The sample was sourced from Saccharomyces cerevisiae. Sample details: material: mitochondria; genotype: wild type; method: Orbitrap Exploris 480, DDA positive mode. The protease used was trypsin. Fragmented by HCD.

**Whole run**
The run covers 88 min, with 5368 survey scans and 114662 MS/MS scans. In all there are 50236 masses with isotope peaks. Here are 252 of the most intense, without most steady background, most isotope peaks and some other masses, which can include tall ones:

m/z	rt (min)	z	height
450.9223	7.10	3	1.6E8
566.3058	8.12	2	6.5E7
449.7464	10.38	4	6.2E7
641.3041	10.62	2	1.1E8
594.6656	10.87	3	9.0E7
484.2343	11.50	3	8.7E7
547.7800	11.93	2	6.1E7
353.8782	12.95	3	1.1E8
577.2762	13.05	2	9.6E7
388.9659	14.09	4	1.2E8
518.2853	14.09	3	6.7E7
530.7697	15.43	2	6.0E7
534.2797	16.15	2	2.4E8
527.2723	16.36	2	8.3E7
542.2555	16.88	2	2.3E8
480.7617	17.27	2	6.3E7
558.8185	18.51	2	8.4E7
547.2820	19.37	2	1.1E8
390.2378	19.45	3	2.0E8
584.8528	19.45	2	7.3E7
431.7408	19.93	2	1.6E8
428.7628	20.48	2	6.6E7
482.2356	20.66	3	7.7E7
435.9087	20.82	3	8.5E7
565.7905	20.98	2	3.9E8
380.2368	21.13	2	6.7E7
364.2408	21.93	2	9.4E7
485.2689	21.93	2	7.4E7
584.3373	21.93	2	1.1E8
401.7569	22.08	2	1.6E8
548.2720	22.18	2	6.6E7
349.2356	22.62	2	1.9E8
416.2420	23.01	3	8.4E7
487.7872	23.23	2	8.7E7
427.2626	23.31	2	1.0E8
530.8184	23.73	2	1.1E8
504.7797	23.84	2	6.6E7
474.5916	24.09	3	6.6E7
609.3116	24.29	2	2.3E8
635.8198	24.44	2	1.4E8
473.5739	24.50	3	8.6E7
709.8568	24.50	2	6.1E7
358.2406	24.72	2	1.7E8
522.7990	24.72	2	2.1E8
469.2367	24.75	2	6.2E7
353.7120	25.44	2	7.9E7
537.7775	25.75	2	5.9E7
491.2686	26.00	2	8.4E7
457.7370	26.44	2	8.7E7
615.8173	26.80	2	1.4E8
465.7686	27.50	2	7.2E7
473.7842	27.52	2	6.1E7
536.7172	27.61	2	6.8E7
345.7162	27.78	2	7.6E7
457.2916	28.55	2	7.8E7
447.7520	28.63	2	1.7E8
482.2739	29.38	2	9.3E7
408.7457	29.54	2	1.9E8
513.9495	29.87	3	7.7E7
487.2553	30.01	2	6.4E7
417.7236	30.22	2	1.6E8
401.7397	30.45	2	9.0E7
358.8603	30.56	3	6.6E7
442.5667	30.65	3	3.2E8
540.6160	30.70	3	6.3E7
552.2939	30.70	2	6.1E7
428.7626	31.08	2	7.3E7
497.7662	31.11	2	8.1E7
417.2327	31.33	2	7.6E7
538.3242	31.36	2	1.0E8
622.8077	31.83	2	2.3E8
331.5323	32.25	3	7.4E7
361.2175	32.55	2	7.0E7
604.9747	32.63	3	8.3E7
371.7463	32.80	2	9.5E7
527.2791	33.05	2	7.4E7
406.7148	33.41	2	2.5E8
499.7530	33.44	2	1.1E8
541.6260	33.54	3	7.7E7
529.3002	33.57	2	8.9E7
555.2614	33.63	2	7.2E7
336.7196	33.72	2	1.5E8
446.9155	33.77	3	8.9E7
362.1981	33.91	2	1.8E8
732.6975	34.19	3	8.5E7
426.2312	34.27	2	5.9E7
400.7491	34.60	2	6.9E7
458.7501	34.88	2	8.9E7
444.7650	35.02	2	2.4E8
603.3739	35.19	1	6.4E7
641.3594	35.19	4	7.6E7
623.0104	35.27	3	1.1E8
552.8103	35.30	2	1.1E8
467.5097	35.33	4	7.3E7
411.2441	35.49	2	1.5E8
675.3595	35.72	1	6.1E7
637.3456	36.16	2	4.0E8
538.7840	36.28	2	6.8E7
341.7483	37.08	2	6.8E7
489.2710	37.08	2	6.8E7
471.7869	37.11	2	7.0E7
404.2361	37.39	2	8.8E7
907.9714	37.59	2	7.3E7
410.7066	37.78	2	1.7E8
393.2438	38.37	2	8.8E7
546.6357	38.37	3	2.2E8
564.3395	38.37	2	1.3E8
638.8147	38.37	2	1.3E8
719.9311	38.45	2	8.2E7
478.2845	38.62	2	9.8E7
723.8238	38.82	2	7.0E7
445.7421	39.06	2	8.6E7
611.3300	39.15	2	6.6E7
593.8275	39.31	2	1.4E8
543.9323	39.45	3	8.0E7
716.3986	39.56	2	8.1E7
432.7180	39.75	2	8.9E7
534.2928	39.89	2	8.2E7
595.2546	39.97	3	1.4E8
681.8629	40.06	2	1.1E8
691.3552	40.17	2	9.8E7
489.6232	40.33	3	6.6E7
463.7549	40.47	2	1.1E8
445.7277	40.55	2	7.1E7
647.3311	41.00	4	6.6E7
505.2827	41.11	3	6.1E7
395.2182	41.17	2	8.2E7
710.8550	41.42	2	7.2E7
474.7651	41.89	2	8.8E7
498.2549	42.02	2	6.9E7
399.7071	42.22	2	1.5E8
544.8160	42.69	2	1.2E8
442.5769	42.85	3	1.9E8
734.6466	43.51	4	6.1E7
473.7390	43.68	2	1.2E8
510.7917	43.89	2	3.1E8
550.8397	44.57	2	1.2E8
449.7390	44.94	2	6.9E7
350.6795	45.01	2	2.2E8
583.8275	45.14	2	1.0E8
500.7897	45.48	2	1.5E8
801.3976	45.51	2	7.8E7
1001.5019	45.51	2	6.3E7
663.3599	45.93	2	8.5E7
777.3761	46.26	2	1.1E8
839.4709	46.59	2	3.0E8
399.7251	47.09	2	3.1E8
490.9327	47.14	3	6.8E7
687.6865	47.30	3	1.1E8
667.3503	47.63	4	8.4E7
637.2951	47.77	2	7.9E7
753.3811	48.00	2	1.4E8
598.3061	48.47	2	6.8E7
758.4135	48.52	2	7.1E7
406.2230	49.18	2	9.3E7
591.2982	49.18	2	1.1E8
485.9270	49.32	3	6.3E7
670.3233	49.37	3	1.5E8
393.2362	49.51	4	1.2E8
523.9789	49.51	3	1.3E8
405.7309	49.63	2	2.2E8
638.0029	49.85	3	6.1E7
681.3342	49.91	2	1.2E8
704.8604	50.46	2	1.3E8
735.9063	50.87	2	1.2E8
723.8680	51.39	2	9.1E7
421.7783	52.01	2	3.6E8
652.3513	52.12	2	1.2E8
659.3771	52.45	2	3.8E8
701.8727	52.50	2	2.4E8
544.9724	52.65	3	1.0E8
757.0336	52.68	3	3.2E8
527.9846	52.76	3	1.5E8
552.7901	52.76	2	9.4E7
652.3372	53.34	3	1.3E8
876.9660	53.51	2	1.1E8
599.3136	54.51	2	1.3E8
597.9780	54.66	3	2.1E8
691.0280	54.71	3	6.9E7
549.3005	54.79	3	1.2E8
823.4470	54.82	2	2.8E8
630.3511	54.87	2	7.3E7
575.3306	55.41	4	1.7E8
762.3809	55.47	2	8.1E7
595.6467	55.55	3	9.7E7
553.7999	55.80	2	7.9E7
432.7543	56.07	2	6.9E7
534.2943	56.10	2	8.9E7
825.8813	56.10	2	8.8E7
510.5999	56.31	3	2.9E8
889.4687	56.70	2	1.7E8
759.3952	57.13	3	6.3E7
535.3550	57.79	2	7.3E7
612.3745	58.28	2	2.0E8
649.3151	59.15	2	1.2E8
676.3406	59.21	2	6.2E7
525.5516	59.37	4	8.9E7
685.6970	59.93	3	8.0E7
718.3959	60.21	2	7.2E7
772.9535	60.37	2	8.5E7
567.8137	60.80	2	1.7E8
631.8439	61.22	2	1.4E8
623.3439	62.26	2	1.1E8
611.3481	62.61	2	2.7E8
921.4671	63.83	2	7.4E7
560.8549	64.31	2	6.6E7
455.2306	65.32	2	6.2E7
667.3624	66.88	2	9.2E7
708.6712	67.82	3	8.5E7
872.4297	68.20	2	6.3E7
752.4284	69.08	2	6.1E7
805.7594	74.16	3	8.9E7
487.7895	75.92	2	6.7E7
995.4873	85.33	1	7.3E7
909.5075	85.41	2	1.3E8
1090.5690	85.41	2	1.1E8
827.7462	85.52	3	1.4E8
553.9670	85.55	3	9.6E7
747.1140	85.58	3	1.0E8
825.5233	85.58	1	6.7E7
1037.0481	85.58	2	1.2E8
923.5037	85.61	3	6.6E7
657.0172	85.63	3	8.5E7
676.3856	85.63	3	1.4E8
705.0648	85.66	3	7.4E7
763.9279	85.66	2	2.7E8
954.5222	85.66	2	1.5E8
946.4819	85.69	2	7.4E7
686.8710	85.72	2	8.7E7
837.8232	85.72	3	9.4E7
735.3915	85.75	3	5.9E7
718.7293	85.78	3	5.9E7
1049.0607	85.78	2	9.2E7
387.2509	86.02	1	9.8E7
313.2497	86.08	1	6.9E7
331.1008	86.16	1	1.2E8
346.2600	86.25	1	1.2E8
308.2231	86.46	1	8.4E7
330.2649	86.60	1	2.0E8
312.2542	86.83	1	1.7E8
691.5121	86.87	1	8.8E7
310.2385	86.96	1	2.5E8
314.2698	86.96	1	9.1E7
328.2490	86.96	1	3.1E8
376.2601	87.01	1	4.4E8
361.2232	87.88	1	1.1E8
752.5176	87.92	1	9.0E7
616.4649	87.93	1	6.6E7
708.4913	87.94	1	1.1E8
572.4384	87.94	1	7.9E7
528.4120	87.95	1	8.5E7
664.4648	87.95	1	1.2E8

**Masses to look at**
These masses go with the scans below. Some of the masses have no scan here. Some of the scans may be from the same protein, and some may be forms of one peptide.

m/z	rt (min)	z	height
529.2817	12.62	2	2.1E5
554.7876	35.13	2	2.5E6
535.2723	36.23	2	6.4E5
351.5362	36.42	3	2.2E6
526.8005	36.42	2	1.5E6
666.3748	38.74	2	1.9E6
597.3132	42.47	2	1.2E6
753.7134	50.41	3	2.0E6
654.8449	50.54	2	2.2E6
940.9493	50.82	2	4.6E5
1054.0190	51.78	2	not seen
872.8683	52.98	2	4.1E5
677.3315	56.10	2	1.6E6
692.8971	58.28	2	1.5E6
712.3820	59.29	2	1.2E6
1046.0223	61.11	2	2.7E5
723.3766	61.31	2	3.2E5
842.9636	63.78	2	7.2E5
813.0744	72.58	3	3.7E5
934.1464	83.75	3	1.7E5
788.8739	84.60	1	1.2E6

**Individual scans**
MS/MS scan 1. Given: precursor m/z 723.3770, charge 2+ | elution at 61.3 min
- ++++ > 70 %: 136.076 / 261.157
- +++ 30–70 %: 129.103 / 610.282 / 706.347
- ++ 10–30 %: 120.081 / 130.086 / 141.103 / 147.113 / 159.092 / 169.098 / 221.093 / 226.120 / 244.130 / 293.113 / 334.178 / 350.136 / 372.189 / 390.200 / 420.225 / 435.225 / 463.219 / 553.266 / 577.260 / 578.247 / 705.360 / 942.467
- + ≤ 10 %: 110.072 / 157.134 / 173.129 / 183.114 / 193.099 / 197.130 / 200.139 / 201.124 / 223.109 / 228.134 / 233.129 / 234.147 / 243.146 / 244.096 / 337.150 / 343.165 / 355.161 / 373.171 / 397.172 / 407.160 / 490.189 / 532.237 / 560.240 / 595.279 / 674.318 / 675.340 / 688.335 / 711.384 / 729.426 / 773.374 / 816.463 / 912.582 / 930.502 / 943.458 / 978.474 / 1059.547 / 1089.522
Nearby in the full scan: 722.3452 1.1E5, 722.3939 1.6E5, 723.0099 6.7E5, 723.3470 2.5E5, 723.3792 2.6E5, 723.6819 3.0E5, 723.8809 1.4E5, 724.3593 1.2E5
Peptide matches:
1) LSWENSPVIWSK - highly likely
Source protein: DNA polymerase gamma (MIP1, P15801)
Assigned peaks: 147.113 [y1], 234.147 [y2], 420.225 [y3], 729.426 [y6], 816.463 [y7], 930.502 [y8], 1059.547 [y9], 201.124 [b2], 129.103 [y1-H2O], 130.086 [y1-NH3], 183.114 [b2-H2O], 173.129 [a2], 159.092 [immonium W]

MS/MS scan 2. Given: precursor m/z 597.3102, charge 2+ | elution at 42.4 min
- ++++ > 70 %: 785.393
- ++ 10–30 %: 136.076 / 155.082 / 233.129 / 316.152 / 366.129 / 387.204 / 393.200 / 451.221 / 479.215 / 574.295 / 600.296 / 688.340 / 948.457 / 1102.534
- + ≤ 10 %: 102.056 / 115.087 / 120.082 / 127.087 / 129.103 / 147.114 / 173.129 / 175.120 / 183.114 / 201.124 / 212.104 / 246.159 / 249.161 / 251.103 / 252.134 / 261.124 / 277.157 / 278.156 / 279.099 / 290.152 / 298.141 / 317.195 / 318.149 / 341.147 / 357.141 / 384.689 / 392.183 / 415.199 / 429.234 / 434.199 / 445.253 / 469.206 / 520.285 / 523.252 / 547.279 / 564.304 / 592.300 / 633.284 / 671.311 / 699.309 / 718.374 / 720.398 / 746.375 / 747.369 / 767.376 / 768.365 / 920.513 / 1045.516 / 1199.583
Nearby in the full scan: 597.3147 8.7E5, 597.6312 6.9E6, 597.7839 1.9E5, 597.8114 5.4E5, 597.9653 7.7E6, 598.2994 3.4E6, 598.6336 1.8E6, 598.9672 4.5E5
Peptide matches:
1) GSETVSIEIMK - highly likely
Source protein: Mitochondrial RNA-splicing protein MRS4 (MRS4, P23500)
Assigned peaks: 147.114 [y1], 278.156 [y2], 520.285 [y4], 720.398 [y6], 920.513 [y8], 129.103 [y1-H2O], 261.124 [y2-NH3], 357.141 [b4-H2O], 102.056 [immonium E]

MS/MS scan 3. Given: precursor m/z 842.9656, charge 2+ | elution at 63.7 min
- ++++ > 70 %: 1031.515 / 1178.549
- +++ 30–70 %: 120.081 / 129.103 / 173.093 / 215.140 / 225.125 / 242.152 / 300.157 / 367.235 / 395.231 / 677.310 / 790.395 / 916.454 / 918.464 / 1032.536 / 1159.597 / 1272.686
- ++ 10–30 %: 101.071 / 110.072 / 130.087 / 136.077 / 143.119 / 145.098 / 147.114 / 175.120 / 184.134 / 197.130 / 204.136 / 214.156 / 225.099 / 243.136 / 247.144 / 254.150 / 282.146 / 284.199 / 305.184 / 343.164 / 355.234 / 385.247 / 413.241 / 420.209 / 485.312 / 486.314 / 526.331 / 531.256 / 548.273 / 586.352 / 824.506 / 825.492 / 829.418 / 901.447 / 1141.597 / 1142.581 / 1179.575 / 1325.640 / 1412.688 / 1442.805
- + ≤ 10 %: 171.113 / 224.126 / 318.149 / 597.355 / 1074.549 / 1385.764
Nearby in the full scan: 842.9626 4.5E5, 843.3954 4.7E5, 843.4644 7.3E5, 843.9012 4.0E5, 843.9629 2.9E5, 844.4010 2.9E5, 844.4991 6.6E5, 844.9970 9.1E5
Peptide matches:
1) EIGILQLQIEQDTGK - almost certain
Source protein: Glutamyl-tRNA(Gln) amidotransferase subunit B, mitochondrial (PET112, P33893)
Assigned peaks: 147.114 [y1], 204.136 [y2], 305.184 [y3], 420.209 [y4], 548.273 [y5], 677.310 [y6], 790.395 [y7], 918.464 [y8], 1159.597 [y10], 1272.686 [y11], 1385.764 [y12], 1442.805 [y13], 243.136 [b2], 300.157 [b3], 413.241 [b4], 526.331 [b5], 129.103 [y1-H2O], 130.087 [y1-NH3], 901.447 [y8-NH3], 1141.597 [y10-H2O], 1142.581 [y10-NH3], 225.125 [b2-H2O], 282.146 [b3-H2O], 395.231 [b4-H2O], 215.140 [a2], 385.247 [a4], 143.119 [int. IG-CO], 171.113 [int. IG], 214.156 [int. LQ-CO], 242.152 [int. LQ], 284.199 [int. IGI], 355.234 [int. ILQ], 101.071 [immonium Q]

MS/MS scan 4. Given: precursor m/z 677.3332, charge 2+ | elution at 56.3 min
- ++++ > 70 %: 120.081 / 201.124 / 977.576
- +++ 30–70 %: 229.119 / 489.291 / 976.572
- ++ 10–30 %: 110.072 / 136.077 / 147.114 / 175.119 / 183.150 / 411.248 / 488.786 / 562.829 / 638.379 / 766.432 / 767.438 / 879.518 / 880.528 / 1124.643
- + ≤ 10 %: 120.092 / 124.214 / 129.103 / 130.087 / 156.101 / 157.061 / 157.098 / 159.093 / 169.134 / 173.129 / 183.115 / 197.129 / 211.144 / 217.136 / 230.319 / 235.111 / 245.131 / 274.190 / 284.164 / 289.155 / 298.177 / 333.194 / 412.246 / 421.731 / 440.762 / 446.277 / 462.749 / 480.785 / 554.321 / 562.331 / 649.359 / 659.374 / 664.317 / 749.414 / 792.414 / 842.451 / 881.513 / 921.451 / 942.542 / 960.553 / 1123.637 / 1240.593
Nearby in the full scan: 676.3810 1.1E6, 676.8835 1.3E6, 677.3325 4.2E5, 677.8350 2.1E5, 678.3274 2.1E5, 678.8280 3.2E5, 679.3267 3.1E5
Peptide matches:
1) ISTMEGSMALWK - almost certain
Source protein: Mitochondrial RNA-splicing protein MRS4 (MRS4, P23500)
Assigned peaks: 147.114 [y1], 333.194 [y2], 446.277 [y3], 792.414 [y7], 921.451 [y8], 1240.593 [y11], 201.124 [b2], 129.103 [y1-H2O], 130.087 [y1-NH3], 183.115 [b2-H2O], 284.164 [b3-H2O], 173.129 [a2], 159.093 [immonium W]

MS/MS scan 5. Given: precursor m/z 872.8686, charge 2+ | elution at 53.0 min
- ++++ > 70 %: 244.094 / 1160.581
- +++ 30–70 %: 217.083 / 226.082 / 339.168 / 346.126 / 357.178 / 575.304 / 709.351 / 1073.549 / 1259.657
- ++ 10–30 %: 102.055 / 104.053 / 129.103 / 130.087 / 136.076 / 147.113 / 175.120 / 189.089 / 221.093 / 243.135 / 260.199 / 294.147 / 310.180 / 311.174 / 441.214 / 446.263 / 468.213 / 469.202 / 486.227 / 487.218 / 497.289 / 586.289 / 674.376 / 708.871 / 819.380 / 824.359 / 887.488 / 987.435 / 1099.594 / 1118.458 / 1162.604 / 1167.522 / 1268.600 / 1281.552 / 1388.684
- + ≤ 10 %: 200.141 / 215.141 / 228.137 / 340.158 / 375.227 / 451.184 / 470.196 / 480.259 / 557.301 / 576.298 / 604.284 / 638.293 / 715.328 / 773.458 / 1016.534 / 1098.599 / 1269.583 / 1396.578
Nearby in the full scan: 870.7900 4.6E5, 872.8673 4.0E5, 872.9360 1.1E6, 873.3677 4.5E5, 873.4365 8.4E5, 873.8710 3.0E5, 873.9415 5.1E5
Peptide matches:
1) TDEMTSNFTNYMYK - almost certain
Source protein: Phosphatidate cytidylyltransferase, mitochondrial (TAM41, P53230)
Assigned peaks: 147.113 [y1], 310.180 [y2], 441.214 [y3], 604.284 [y4], 819.380 [y6], 1167.522 [y9], 217.083 [b2], 346.126 [b3], 129.103 [y1-H2O], 130.087 [y1-NH3], 189.089 [a2], 102.055 [immonium E], 104.053 [immonium M], 136.076 [immonium Y]
Probably co-isolated: ENLEVSGENVVEADLK (2+), giving 244.094 [b2], 260.199 [y2], 357.178 [b3], 375.227 [y3], 446.263 [y4], 575.304 [y5], 674.376 [y6], 887.488 [y8], 1016.534 [y9], 1073.549 [y10], 1160.581 [y11], 1259.657 [y12]

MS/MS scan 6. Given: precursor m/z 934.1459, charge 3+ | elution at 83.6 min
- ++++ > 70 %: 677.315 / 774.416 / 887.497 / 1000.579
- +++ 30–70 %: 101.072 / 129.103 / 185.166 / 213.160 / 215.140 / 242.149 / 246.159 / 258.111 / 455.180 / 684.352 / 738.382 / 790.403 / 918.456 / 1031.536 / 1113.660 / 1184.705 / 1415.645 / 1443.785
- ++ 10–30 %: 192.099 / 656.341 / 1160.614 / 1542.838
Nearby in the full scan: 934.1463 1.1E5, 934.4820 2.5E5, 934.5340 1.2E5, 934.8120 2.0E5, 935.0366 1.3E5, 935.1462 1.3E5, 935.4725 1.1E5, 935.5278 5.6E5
Compared with scan 3, this peptide measures about 1115.50 Da heavier. The peaks in common include that scan's y6, y7 and y8. Shifted by that mass: that scan's b3 to 1415.645 (b13 here).
Peptide matches:
1) ELDDIDESAKEIGILQLQIEQDTGK - about even
Source protein: Glutamyl-tRNA(Gln) amidotransferase subunit B, mitochondrial (PET112, P33893), if the peptide is right
Assigned peaks: 677.315 [y6], 790.403 [y7], 918.456 [y8], 1031.536 [y9], 1415.645 [b13], 129.103 [y1-H2O], 455.180 [b4-H2O], 215.140 [a2], 101.072 [immonium Q]

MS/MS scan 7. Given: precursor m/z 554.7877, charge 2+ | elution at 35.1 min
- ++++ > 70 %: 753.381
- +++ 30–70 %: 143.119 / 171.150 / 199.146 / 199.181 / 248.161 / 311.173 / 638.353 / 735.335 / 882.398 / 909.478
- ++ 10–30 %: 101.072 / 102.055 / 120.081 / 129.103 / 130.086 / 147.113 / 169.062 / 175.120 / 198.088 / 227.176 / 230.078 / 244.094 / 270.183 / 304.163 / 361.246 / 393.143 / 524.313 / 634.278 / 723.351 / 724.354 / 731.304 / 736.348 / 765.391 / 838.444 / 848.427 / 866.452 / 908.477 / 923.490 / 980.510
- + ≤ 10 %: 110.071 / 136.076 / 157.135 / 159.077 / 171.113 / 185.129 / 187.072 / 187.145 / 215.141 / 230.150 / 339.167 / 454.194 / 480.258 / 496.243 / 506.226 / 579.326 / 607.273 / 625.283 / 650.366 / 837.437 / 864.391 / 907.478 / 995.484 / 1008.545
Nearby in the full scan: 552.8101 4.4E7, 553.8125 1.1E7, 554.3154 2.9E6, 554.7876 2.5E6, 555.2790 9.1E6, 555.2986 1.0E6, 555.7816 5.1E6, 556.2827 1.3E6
Peptide matches:
1) LLFTSQDER - almost certain
Source protein: 3-oxoacyl-[acyl-carrier-protein] synthase homolog (CEM1, P39525)
Assigned peaks: 175.120 [y1], 304.163 [y2], 634.278 [y5], 735.335 [y6], 882.398 [y7], 995.484 [y8], 227.176 [b2], 864.391 [y7-H2O], 199.181 [a2], 101.072 [immonium Q], 102.055 [immonium E], 120.081 [immonium F]
Probably co-isolated: EGGIDNYLTK (2+), giving 147.113 [y1], 187.072 [b2], 244.094 [b3], 248.161 [y2], 361.246 [y3], 524.313 [y4], 638.353 [y5], 753.381 [y6], 923.490 [y8], 980.510 [y9]

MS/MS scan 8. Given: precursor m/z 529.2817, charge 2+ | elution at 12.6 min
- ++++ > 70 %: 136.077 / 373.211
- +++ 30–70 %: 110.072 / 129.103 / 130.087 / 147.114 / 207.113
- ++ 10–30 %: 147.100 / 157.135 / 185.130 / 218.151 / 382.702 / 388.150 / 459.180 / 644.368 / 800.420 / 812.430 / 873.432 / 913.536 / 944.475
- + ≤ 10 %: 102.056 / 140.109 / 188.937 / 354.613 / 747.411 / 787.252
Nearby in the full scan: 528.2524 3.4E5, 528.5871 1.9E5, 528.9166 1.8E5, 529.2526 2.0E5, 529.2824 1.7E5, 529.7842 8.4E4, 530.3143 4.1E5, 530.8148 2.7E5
Peptide matches:
1) IANDSAIPEK - almost certain
Source protein: DNA polymerase gamma (MIP1, P15801)
Assigned peaks: 147.114 [y1], 373.211 [y3], 644.368 [y6], 873.432 [y8], 944.475 [y9], 185.130 [b2], 129.103 [y1-H2O], 130.087 [y1-NH3], 157.135 [a2], 388.150 [int. ANDS], 102.056 [immonium E]

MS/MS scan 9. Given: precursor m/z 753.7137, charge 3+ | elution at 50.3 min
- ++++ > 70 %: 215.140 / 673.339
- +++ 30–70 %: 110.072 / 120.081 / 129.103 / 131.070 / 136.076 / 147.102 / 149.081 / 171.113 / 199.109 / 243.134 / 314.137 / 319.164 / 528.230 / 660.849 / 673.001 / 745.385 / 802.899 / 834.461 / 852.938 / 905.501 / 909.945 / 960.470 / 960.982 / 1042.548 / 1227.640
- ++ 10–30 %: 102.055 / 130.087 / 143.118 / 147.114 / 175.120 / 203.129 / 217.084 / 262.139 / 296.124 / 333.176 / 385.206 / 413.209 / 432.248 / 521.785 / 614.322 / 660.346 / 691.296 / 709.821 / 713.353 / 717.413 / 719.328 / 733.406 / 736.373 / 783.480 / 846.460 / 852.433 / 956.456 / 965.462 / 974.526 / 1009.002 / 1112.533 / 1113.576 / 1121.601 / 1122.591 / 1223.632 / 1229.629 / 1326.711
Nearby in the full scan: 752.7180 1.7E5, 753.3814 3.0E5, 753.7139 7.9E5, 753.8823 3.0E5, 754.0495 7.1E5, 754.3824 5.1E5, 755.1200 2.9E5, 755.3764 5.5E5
Peptide matches:
1) LEPTDVDYVNAHATSTLLGDK - almost certain
Source protein: 3-oxoacyl-[acyl-carrier-protein] synthase homolog (CEM1, P39525)
Assigned peaks: 147.114 [y1], 262.139 [y2], 319.164 [y3], 432.248 [y4], 733.406 [y7], 834.461 [y8], 905.501 [y9], 1042.548 [y10], 521.785 [y10^2], 1113.576 [y11], 1227.640 [y12], 614.322 [y12^2], 1326.711 [y13], 745.385 [y14^2], 802.899 [y15^2], 852.433 [y16^2], 909.945 [y17^2], 960.470 [y18^2], 1009.002 [y19^2], 673.001 [y19^3], 243.134 [b2], 129.103 [y1-H2O], 130.087 [y1-NH3], 736.373 [y14-H2O^2], 215.140 [a2], 143.118 [int. LG-CO], 171.113 [int. LG], 199.109 [int. PT], 217.084 [int. TD], 296.124 [int. PTD-H2O], 314.137 [int. PTD], 528.230 [int. PTDVD], 691.296 [int. PTDVDY], 102.055 [immonium E], 110.072 [immonium H], 136.076 [immonium Y], 673.339 [y19^3 isotope], 852.938 [y16^2 isotope]

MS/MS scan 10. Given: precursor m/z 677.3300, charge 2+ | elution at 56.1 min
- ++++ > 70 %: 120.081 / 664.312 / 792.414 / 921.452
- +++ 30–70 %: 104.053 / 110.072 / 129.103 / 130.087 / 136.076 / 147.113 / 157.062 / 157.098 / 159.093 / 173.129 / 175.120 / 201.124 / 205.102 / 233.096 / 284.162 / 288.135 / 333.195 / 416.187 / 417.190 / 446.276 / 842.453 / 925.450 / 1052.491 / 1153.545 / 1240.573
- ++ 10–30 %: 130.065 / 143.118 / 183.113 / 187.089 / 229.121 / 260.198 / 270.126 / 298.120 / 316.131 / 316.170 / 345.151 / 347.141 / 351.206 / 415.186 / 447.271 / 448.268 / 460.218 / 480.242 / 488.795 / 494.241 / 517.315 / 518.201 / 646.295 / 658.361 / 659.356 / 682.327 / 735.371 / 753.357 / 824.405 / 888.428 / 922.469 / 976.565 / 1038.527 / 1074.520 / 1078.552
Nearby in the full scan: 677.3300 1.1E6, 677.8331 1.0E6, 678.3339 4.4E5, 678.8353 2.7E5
Same precursor as scan 4 and at about the same time. Recurring here: that scan's b2, y1, y2, y3, y7, y8 and y11.
Peptide matches:
1) ISTMEGSMALWK - highly likely
Source protein: Mitochondrial RNA-splicing protein MRS4 (MRS4, P23500)
Assigned peaks: 147.113 [y1], 333.195 [y2], 446.276 [y3], 517.315 [y4], 792.414 [y7], 921.452 [y8], 1052.491 [y9], 1153.545 [y10], 1240.573 [y11], 201.124 [b2], 129.103 [y1-H2O], 130.087 [y1-NH3], 316.170 [y2-NH3], 183.113 [b2-H2O], 284.162 [b3-H2O], 173.129 [a2], 347.141 [int. GSMA], 104.053 [immonium M], 159.093 [immonium W]

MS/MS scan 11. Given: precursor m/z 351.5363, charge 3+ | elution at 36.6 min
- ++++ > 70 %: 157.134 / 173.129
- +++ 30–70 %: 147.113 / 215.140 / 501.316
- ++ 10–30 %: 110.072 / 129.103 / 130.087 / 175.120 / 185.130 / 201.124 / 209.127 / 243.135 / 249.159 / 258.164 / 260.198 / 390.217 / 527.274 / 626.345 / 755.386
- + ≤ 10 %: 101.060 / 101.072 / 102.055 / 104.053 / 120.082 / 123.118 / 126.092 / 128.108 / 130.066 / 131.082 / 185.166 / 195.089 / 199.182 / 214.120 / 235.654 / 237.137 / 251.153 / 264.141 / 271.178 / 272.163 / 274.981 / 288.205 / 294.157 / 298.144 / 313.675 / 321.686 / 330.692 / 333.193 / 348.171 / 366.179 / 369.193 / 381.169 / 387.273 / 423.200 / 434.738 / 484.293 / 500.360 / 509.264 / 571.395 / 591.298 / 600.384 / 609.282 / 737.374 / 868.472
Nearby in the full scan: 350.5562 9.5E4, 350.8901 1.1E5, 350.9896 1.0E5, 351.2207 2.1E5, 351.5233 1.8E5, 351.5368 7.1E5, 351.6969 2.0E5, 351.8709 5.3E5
Peptide matches:
1) AILEVHGWK - almost certain
Source protein: Mitochondrial RNA-splicing protein MRS4 (MRS4, P23500)
Assigned peaks: 147.113 [y1], 333.193 [y2], 390.217 [y3], 527.274 [y4], 264.141 [y4^2], 626.345 [y5], 313.675 [y5^2], 755.386 [y6], 868.472 [y7], 434.738 [y7^2], 185.130 [b2], 129.103 [y1-H2O], 130.087 [y1-NH3], 509.264 [y4-H2O], 737.374 [y6-H2O], 369.193 [y6-H2O^2], 157.134 [a2], 294.157 [int. VHG], 348.171 [int. EVH-H2O], 366.179 [int. EVH], 381.169 [int. HGW], 423.200 [int. EVHG], 102.055 [immonium E], 110.072 [immonium H]

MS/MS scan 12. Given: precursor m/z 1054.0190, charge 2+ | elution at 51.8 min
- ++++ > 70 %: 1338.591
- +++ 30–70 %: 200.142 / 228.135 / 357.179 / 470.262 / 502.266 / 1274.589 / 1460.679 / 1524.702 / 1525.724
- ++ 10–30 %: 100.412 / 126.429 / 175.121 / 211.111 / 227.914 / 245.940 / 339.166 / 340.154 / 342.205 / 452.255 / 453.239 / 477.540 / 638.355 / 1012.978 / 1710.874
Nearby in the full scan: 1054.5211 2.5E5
Peptide matches:
1) QVELISVGDTSSLM[Oxidation]EPETR - highly likely
Source protein: Glutamyl-tRNA(Gln) amidotransferase subunit B, mitochondrial (PET112, P33893)
Assigned peaks: 175.121 [y1], 502.266 [y4], 1338.591 [y12], 1524.702 [y14], 228.135 [b2], 357.179 [b3], 470.262 [b4], 1274.589 [y12-CH4SO], 211.111 [b2-NH3], 339.166 [b3-H2O], 340.154 [b3-NH3], 452.255 [b4-H2O], 453.239 [b4-NH3], 200.142 [a2], 342.205 [int. VEL]

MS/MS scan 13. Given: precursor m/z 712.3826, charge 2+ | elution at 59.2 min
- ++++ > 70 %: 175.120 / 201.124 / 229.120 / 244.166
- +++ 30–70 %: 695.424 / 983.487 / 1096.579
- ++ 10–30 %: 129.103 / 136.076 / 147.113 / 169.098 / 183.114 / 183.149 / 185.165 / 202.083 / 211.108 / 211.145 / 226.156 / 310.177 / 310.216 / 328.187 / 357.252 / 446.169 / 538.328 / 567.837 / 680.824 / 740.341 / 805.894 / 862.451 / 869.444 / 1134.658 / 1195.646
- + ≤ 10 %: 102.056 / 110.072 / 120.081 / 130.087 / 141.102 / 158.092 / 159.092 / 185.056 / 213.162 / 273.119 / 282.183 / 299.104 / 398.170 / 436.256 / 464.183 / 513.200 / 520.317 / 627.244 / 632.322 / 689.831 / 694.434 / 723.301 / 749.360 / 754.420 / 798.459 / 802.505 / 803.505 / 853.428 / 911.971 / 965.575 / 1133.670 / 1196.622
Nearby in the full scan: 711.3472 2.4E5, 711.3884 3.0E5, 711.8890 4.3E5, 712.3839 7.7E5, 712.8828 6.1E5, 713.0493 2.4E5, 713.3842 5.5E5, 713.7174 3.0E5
Peptide matches:
1) EVVLNDSFYLPK - almost certain
Source protein: Phosphatidate cytidylyltransferase, mitochondrial (TAM41, P53230)
Assigned peaks: 147.113 [y1], 244.166 [y2], 357.252 [y3], 520.317 [y4], 754.420 [y6], 869.444 [y7], 983.487 [y8], 1096.579 [y9], 1195.646 [y10], 229.120 [b2], 328.187 [b3], 129.103 [y1-H2O], 130.087 [y1-NH3], 226.156 [y2-H2O], 211.108 [b2-H2O], 310.177 [b3-H2O], 740.341 [b7-NH3], 102.056 [a1], 201.124 [a2], 183.149 [int. LP-CO], 185.165 [int. VL-CO], 211.145 [int. LP], 213.162 [int. VL], 464.183 [int. NDSF], 513.200 [int. DSFY], 120.081 [immonium F], 136.076 [immonium Y]

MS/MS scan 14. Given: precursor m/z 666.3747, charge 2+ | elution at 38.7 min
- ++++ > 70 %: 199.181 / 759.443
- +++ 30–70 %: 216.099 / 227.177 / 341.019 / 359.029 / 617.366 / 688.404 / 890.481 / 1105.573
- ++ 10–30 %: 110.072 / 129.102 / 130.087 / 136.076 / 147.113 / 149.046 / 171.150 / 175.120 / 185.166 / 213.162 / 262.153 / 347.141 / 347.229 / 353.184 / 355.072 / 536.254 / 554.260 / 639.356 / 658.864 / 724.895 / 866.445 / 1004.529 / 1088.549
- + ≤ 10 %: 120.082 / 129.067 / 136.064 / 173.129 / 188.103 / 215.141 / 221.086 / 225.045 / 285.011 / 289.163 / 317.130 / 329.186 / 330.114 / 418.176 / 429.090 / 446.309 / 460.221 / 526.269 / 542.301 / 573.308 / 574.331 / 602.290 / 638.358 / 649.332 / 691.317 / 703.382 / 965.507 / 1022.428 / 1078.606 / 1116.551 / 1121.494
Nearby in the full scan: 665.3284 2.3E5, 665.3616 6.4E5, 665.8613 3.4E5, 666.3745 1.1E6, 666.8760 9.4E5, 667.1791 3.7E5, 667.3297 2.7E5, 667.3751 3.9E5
Peptide matches:
1) ILTNMAAGNVSIK - almost certain
Source protein: 3-oxoacyl-[acyl-carrier-protein] synthase homolog (CEM1, P39525)
Assigned peaks: 147.113 [y1], 347.229 [y3], 617.366 [y6], 688.404 [y7], 759.443 [y8], 890.481 [y9], 1004.529 [y10], 1105.573 [y11], 227.177 [b2], 573.308 [b5], 129.102 [y1-H2O], 130.087 [y1-NH3], 1088.549 [y11-NH3], 199.181 [a2], 129.067 [int. AG], 188.103 [int. TN-CO], 215.141 [int. LT], 216.099 [int. TN], 317.130 [int. NMA], 329.186 [int. LTN], 347.141 [int. TNM], 418.176 [int. TNMA], 460.221 [int. LTNM]

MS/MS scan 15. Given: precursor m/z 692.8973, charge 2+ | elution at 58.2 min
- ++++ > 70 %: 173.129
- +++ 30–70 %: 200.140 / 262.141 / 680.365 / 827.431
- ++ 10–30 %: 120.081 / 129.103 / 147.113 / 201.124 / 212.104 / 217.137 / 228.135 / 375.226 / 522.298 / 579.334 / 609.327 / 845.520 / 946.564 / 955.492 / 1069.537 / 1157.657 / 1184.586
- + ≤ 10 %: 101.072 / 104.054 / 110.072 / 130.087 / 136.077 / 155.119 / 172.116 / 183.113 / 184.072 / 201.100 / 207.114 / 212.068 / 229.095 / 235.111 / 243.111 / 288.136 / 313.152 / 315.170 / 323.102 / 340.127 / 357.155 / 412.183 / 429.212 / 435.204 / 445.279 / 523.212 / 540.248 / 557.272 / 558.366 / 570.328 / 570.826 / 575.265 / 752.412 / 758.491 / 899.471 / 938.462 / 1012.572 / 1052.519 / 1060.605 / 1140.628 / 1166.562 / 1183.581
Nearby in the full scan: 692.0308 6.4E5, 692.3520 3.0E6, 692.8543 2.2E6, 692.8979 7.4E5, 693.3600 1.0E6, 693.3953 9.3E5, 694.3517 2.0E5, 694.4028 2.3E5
Peptide matches:
1) NLPNTSSIINAIK - almost certain
Source protein: Glutamyl-tRNA(Gln) amidotransferase subunit B, mitochondrial (PET112, P33893)
Assigned peaks: 147.113 [y1], 445.279 [y4], 558.366 [y5], 758.491 [y7], 845.520 [y8], 946.564 [y9], 1060.605 [y10], 1157.657 [y11], 579.334 [y11^2], 228.135 [b2], 827.431 [b8], 129.103 [y1-H2O], 130.087 [y1-NH3], 522.298 [y10-NH3^2], 1140.628 [y11-NH3], 570.328 [y11-H2O^2], 570.826 [y11-NH3^2], 200.140 [a2], 313.152 [int. PNT]
Probably co-isolated: SLNNQFASFIDK (2+), giving 201.124 [b2], 262.141 [y2], 315.170 [b3], 375.226 [y3], 429.212 [b4], 557.272 [b5], 609.327 [y5], 680.365 [y6], 955.492 [y8], 1069.537 [y9], 1183.581 [y10]

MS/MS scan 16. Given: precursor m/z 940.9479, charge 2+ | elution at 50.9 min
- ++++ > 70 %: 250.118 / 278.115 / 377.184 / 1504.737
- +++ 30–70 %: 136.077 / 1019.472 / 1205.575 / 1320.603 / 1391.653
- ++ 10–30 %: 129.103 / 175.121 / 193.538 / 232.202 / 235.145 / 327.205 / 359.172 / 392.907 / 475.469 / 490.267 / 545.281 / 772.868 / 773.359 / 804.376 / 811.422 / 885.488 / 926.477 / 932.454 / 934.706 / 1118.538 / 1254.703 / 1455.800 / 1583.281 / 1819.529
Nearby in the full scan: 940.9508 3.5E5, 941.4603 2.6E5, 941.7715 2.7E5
Peptide matches:
1) NYVLADSVSQEEEEIR - almost certain
Source protein: DNA polymerase gamma (MIP1, P15801)
Assigned peaks: 175.121 [y1], 804.376 [y6], 1019.472 [y8], 1118.538 [y9], 1205.575 [y10], 1320.603 [y11], 1391.653 [y12], 1504.737 [y13], 278.115 [b2], 377.184 [b3], 490.267 [b4], 359.172 [b3-H2O], 932.454 [b9-NH3], 250.118 [a2], 136.077 [immonium Y]

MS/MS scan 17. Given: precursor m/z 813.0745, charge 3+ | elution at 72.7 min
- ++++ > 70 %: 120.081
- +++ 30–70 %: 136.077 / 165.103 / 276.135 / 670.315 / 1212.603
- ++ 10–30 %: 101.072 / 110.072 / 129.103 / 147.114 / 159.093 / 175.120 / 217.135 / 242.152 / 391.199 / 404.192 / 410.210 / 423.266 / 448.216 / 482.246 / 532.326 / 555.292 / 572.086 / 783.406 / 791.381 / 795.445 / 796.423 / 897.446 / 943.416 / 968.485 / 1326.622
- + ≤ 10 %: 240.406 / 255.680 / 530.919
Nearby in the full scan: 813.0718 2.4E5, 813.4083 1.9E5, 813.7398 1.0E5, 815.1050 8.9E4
Peptide matches:
1) FQQIGAGVYFNPFANIN[Deamidated]GHDVK - highly likely
Source protein: Phosphatidate cytidylyltransferase, mitochondrial (TAM41, P53230)
Assigned peaks: 147.114 [y1], 555.292 [y5], 670.315 [y6], 783.406 [y7], 897.446 [y8], 968.485 [y9], 1212.603 [y11], 1326.622 [y12], 276.135 [b2], 404.192 [b3], 129.103 [y1-H2O], 242.152 [int. QI], 391.199 [int. AGVY], 410.210 [int. VYF], 101.072 [immonium Q], 110.072 [immonium H], 120.081 [immonium F], 136.077 [immonium Y]

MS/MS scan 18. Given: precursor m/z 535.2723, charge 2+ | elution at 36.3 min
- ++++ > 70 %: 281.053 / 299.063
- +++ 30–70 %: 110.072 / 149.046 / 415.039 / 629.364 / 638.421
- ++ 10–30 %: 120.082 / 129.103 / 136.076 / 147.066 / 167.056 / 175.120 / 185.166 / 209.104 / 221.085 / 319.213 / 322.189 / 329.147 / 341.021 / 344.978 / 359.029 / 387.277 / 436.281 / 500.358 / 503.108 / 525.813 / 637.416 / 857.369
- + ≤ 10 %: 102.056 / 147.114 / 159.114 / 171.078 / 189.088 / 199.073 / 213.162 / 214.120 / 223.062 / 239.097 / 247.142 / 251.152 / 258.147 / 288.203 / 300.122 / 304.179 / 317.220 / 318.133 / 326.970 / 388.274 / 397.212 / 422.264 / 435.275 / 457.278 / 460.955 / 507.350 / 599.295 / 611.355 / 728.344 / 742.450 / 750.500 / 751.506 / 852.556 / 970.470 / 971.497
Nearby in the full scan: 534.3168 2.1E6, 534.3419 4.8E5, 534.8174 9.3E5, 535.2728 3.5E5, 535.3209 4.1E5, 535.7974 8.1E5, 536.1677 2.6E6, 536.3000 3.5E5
Peptide matches:
1) VLEEYNFR - highly likely
Source protein: DNA polymerase gamma (MIP1, P15801)
Assigned peaks: 175.120 [y1], 322.189 [y2], 599.295 [y4], 728.344 [y5], 970.470 [y7], 213.162 [b2], 304.179 [y2-H2O], 185.166 [a2], 102.056 [immonium E], 120.082 [immonium F], 136.076 [immonium Y]

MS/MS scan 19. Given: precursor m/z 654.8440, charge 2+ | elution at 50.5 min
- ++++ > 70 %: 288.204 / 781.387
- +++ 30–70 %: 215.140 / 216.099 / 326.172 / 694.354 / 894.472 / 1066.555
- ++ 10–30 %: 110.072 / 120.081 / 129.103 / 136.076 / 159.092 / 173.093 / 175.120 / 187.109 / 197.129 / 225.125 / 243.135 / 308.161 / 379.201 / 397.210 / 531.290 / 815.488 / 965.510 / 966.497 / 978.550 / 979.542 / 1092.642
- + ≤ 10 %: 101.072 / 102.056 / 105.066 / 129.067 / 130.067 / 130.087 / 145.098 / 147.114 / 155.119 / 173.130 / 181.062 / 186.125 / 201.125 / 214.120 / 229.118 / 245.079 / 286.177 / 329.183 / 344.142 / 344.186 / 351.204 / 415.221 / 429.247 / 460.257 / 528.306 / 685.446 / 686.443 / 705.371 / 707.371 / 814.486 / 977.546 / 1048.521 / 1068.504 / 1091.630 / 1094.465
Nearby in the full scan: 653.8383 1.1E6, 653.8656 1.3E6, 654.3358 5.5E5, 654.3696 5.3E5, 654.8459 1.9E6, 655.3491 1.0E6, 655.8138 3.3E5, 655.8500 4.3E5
Peptide matches:
1) EITALSYAGDIR - almost certain
Source protein: Phosphatidate cytidylyltransferase, mitochondrial (TAM41, P53230)
Assigned peaks: 175.120 [y1], 288.204 [y2], 460.257 [y4], 531.290 [y5], 694.354 [y6], 781.387 [y7], 894.472 [y8], 965.510 [y9], 1066.555 [y10], 243.135 [b2], 344.186 [b3], 415.221 [b4], 528.306 [b5], 225.125 [b2-H2O], 326.172 [b3-H2O], 397.210 [b4-H2O], 102.056 [a1], 215.140 [a2], 101.072 [int. AG-CO], 129.067 [int. AG], 145.098 [int. TA-CO], 173.093 [int. TA], 173.130 [int. LS-CO], 201.125 [int. LS], 229.118 [int. DI], 286.177 [int. ITA], 136.076 [immonium Y]

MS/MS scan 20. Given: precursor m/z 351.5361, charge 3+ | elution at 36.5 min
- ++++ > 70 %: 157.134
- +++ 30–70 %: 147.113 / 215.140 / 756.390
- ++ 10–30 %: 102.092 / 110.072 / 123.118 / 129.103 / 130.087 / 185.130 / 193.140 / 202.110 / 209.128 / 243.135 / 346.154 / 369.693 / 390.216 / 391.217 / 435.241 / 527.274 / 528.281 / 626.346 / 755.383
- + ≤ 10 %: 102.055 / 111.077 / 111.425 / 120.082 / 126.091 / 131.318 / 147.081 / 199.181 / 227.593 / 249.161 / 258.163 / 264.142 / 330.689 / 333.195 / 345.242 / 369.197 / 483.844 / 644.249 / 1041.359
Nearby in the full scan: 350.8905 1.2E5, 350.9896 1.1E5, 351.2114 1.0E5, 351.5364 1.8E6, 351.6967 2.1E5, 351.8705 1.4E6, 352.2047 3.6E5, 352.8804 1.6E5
Same precursor as scan 11 and at about the same time. The peaks in common include scan 11's b2, y1, y2, y3, y4, y4^2, y5 and y6.
Peptide matches:
1) AILEVHGWK - almost certain
Source protein: Mitochondrial RNA-splicing protein MRS4 (MRS4, P23500)
Assigned peaks: 147.113 [y1], 333.195 [y2], 390.216 [y3], 527.274 [y4], 264.142 [y4^2], 626.346 [y5], 755.383 [y6], 185.130 [b2], 129.103 [y1-H2O], 130.087 [y1-NH3], 369.197 [y6-H2O^2], 157.134 [a2], 215.140 [int. LE-CO], 243.135 [int. LE], 102.055 [immonium E], 110.072 [immonium H], 111.077 [immonium H isotope]

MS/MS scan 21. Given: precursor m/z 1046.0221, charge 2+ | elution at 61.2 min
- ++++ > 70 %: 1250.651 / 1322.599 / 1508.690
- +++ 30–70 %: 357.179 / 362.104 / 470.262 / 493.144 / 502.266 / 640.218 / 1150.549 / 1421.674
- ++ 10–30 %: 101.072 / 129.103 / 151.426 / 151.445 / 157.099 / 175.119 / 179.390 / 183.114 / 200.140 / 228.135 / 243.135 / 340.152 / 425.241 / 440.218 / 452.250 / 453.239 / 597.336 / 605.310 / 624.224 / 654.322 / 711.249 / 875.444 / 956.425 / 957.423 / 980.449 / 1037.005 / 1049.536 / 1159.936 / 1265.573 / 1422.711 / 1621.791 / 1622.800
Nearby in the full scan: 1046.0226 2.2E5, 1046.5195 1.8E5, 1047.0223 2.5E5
Relative to scan 12, the neutral mass is about 15.99 Da lighter. The peaks in common include that scan's b2, b3, b4, y1 and y4. Shifted by that mass: that scan's y12 to 1322.599, y14 to 1508.690.
Peptide matches:
1) QVELISVGDTSSLMEPETR - almost certain
Source protein: Glutamyl-tRNA(Gln) amidotransferase subunit B, mitochondrial (PET112, P33893)
Assigned peaks: 175.119 [y1], 502.266 [y4], 875.444 [y7], 1150.549 [y10], 1265.573 [y11], 1322.599 [y12], 1421.674 [y13], 1508.690 [y14], 1621.791 [y15], 228.135 [b2], 357.179 [b3], 470.262 [b4], 340.152 [b3-NH3], 452.250 [b4-H2O], 453.239 [b4-NH3], 101.072 [a1], 200.140 [a2], 1037.005 [precursor-H2O^2], 129.103 [int. VG-CO], 157.099 [int. VG], 243.135 [int. EL], 1622.800 [y15 isotope]

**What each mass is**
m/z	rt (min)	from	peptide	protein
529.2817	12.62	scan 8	IANDSAIPEK	MIP1
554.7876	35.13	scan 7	LLFTSQDER	CEM1
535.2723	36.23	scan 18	VLEEYNFR	MIP1
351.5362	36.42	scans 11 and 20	AILEVHGWK	MRS4
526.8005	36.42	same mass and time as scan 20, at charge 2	AILEVHGWK	MRS4
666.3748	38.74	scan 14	ILTNMAAGNVSIK	CEM1
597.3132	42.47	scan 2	GSETVSIEIMK	MRS4
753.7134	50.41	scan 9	LEPTDVDYVNAHATSTLLGDK	CEM1
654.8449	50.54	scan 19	EITALSYAGDIR	TAM41
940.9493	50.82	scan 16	NYVLADSVSQEEEEIR	MIP1
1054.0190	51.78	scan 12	QVELISVGDTSSLM[Oxidation]EPETR	PET112
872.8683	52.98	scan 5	TDEMTSNFTNYMYK	TAM41
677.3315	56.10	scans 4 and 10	ISTMEGSMALWK	MRS4
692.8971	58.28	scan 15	NLPNTSSIINAIK	PET112
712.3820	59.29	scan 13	EVVLNDSFYLPK	TAM41
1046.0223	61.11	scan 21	QVELISVGDTSSLMEPETR	PET112
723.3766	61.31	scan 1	LSWENSPVIWSK	MIP1
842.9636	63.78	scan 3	EIGILQLQIEQDTGK	PET112
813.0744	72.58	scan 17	FQQIGAGVYFNPFANIN[Deamidated]GHDVK	TAM41
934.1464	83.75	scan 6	ELDDIDESAKEIGILQLQIEQDTGK (uncertain)	PET112, if the peptide is right
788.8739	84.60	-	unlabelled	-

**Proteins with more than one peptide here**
- Scans 1, 8, 16 and 18: 4 peptides of DNA polymerase gamma (MIP1, P15801). These scans cover residues 234-241, 493-504, 524-539 and 1109-1118 of its 1254 residues.
- Scans 2, 4, 10, 11 and 20: 3 peptides of Mitochondrial RNA-splicing protein MRS4 (MRS4, P23500). These scans cover residues 71-82, 241-251 and 262-270 of its 304 residues.
- Scans 3, 12, 15 and 21: 3 peptides of Glutamyl-tRNA(Gln) amidotransferase subunit B, mitochondrial (PET112, P33893). These scans cover residues 147-161, 243-255 and 261-279 of its 541 residues. Scan 6 may belong here too.
- Scans 5, 13, 17 and 19: 4 peptides of Phosphatidate cytidylyltransferase, mitochondrial (TAM41, P53230). These scans cover residues 76-89, 187-208, 281-292 and 324-335 of its 385 residues.
- Scans 7, 9 and 14: 3 peptides of 3-oxoacyl-[acyl-carrier-protein] synthase homolog (CEM1, P39525). These scans cover residues 77-85, 161-173 and 311-331 of its 442 residues.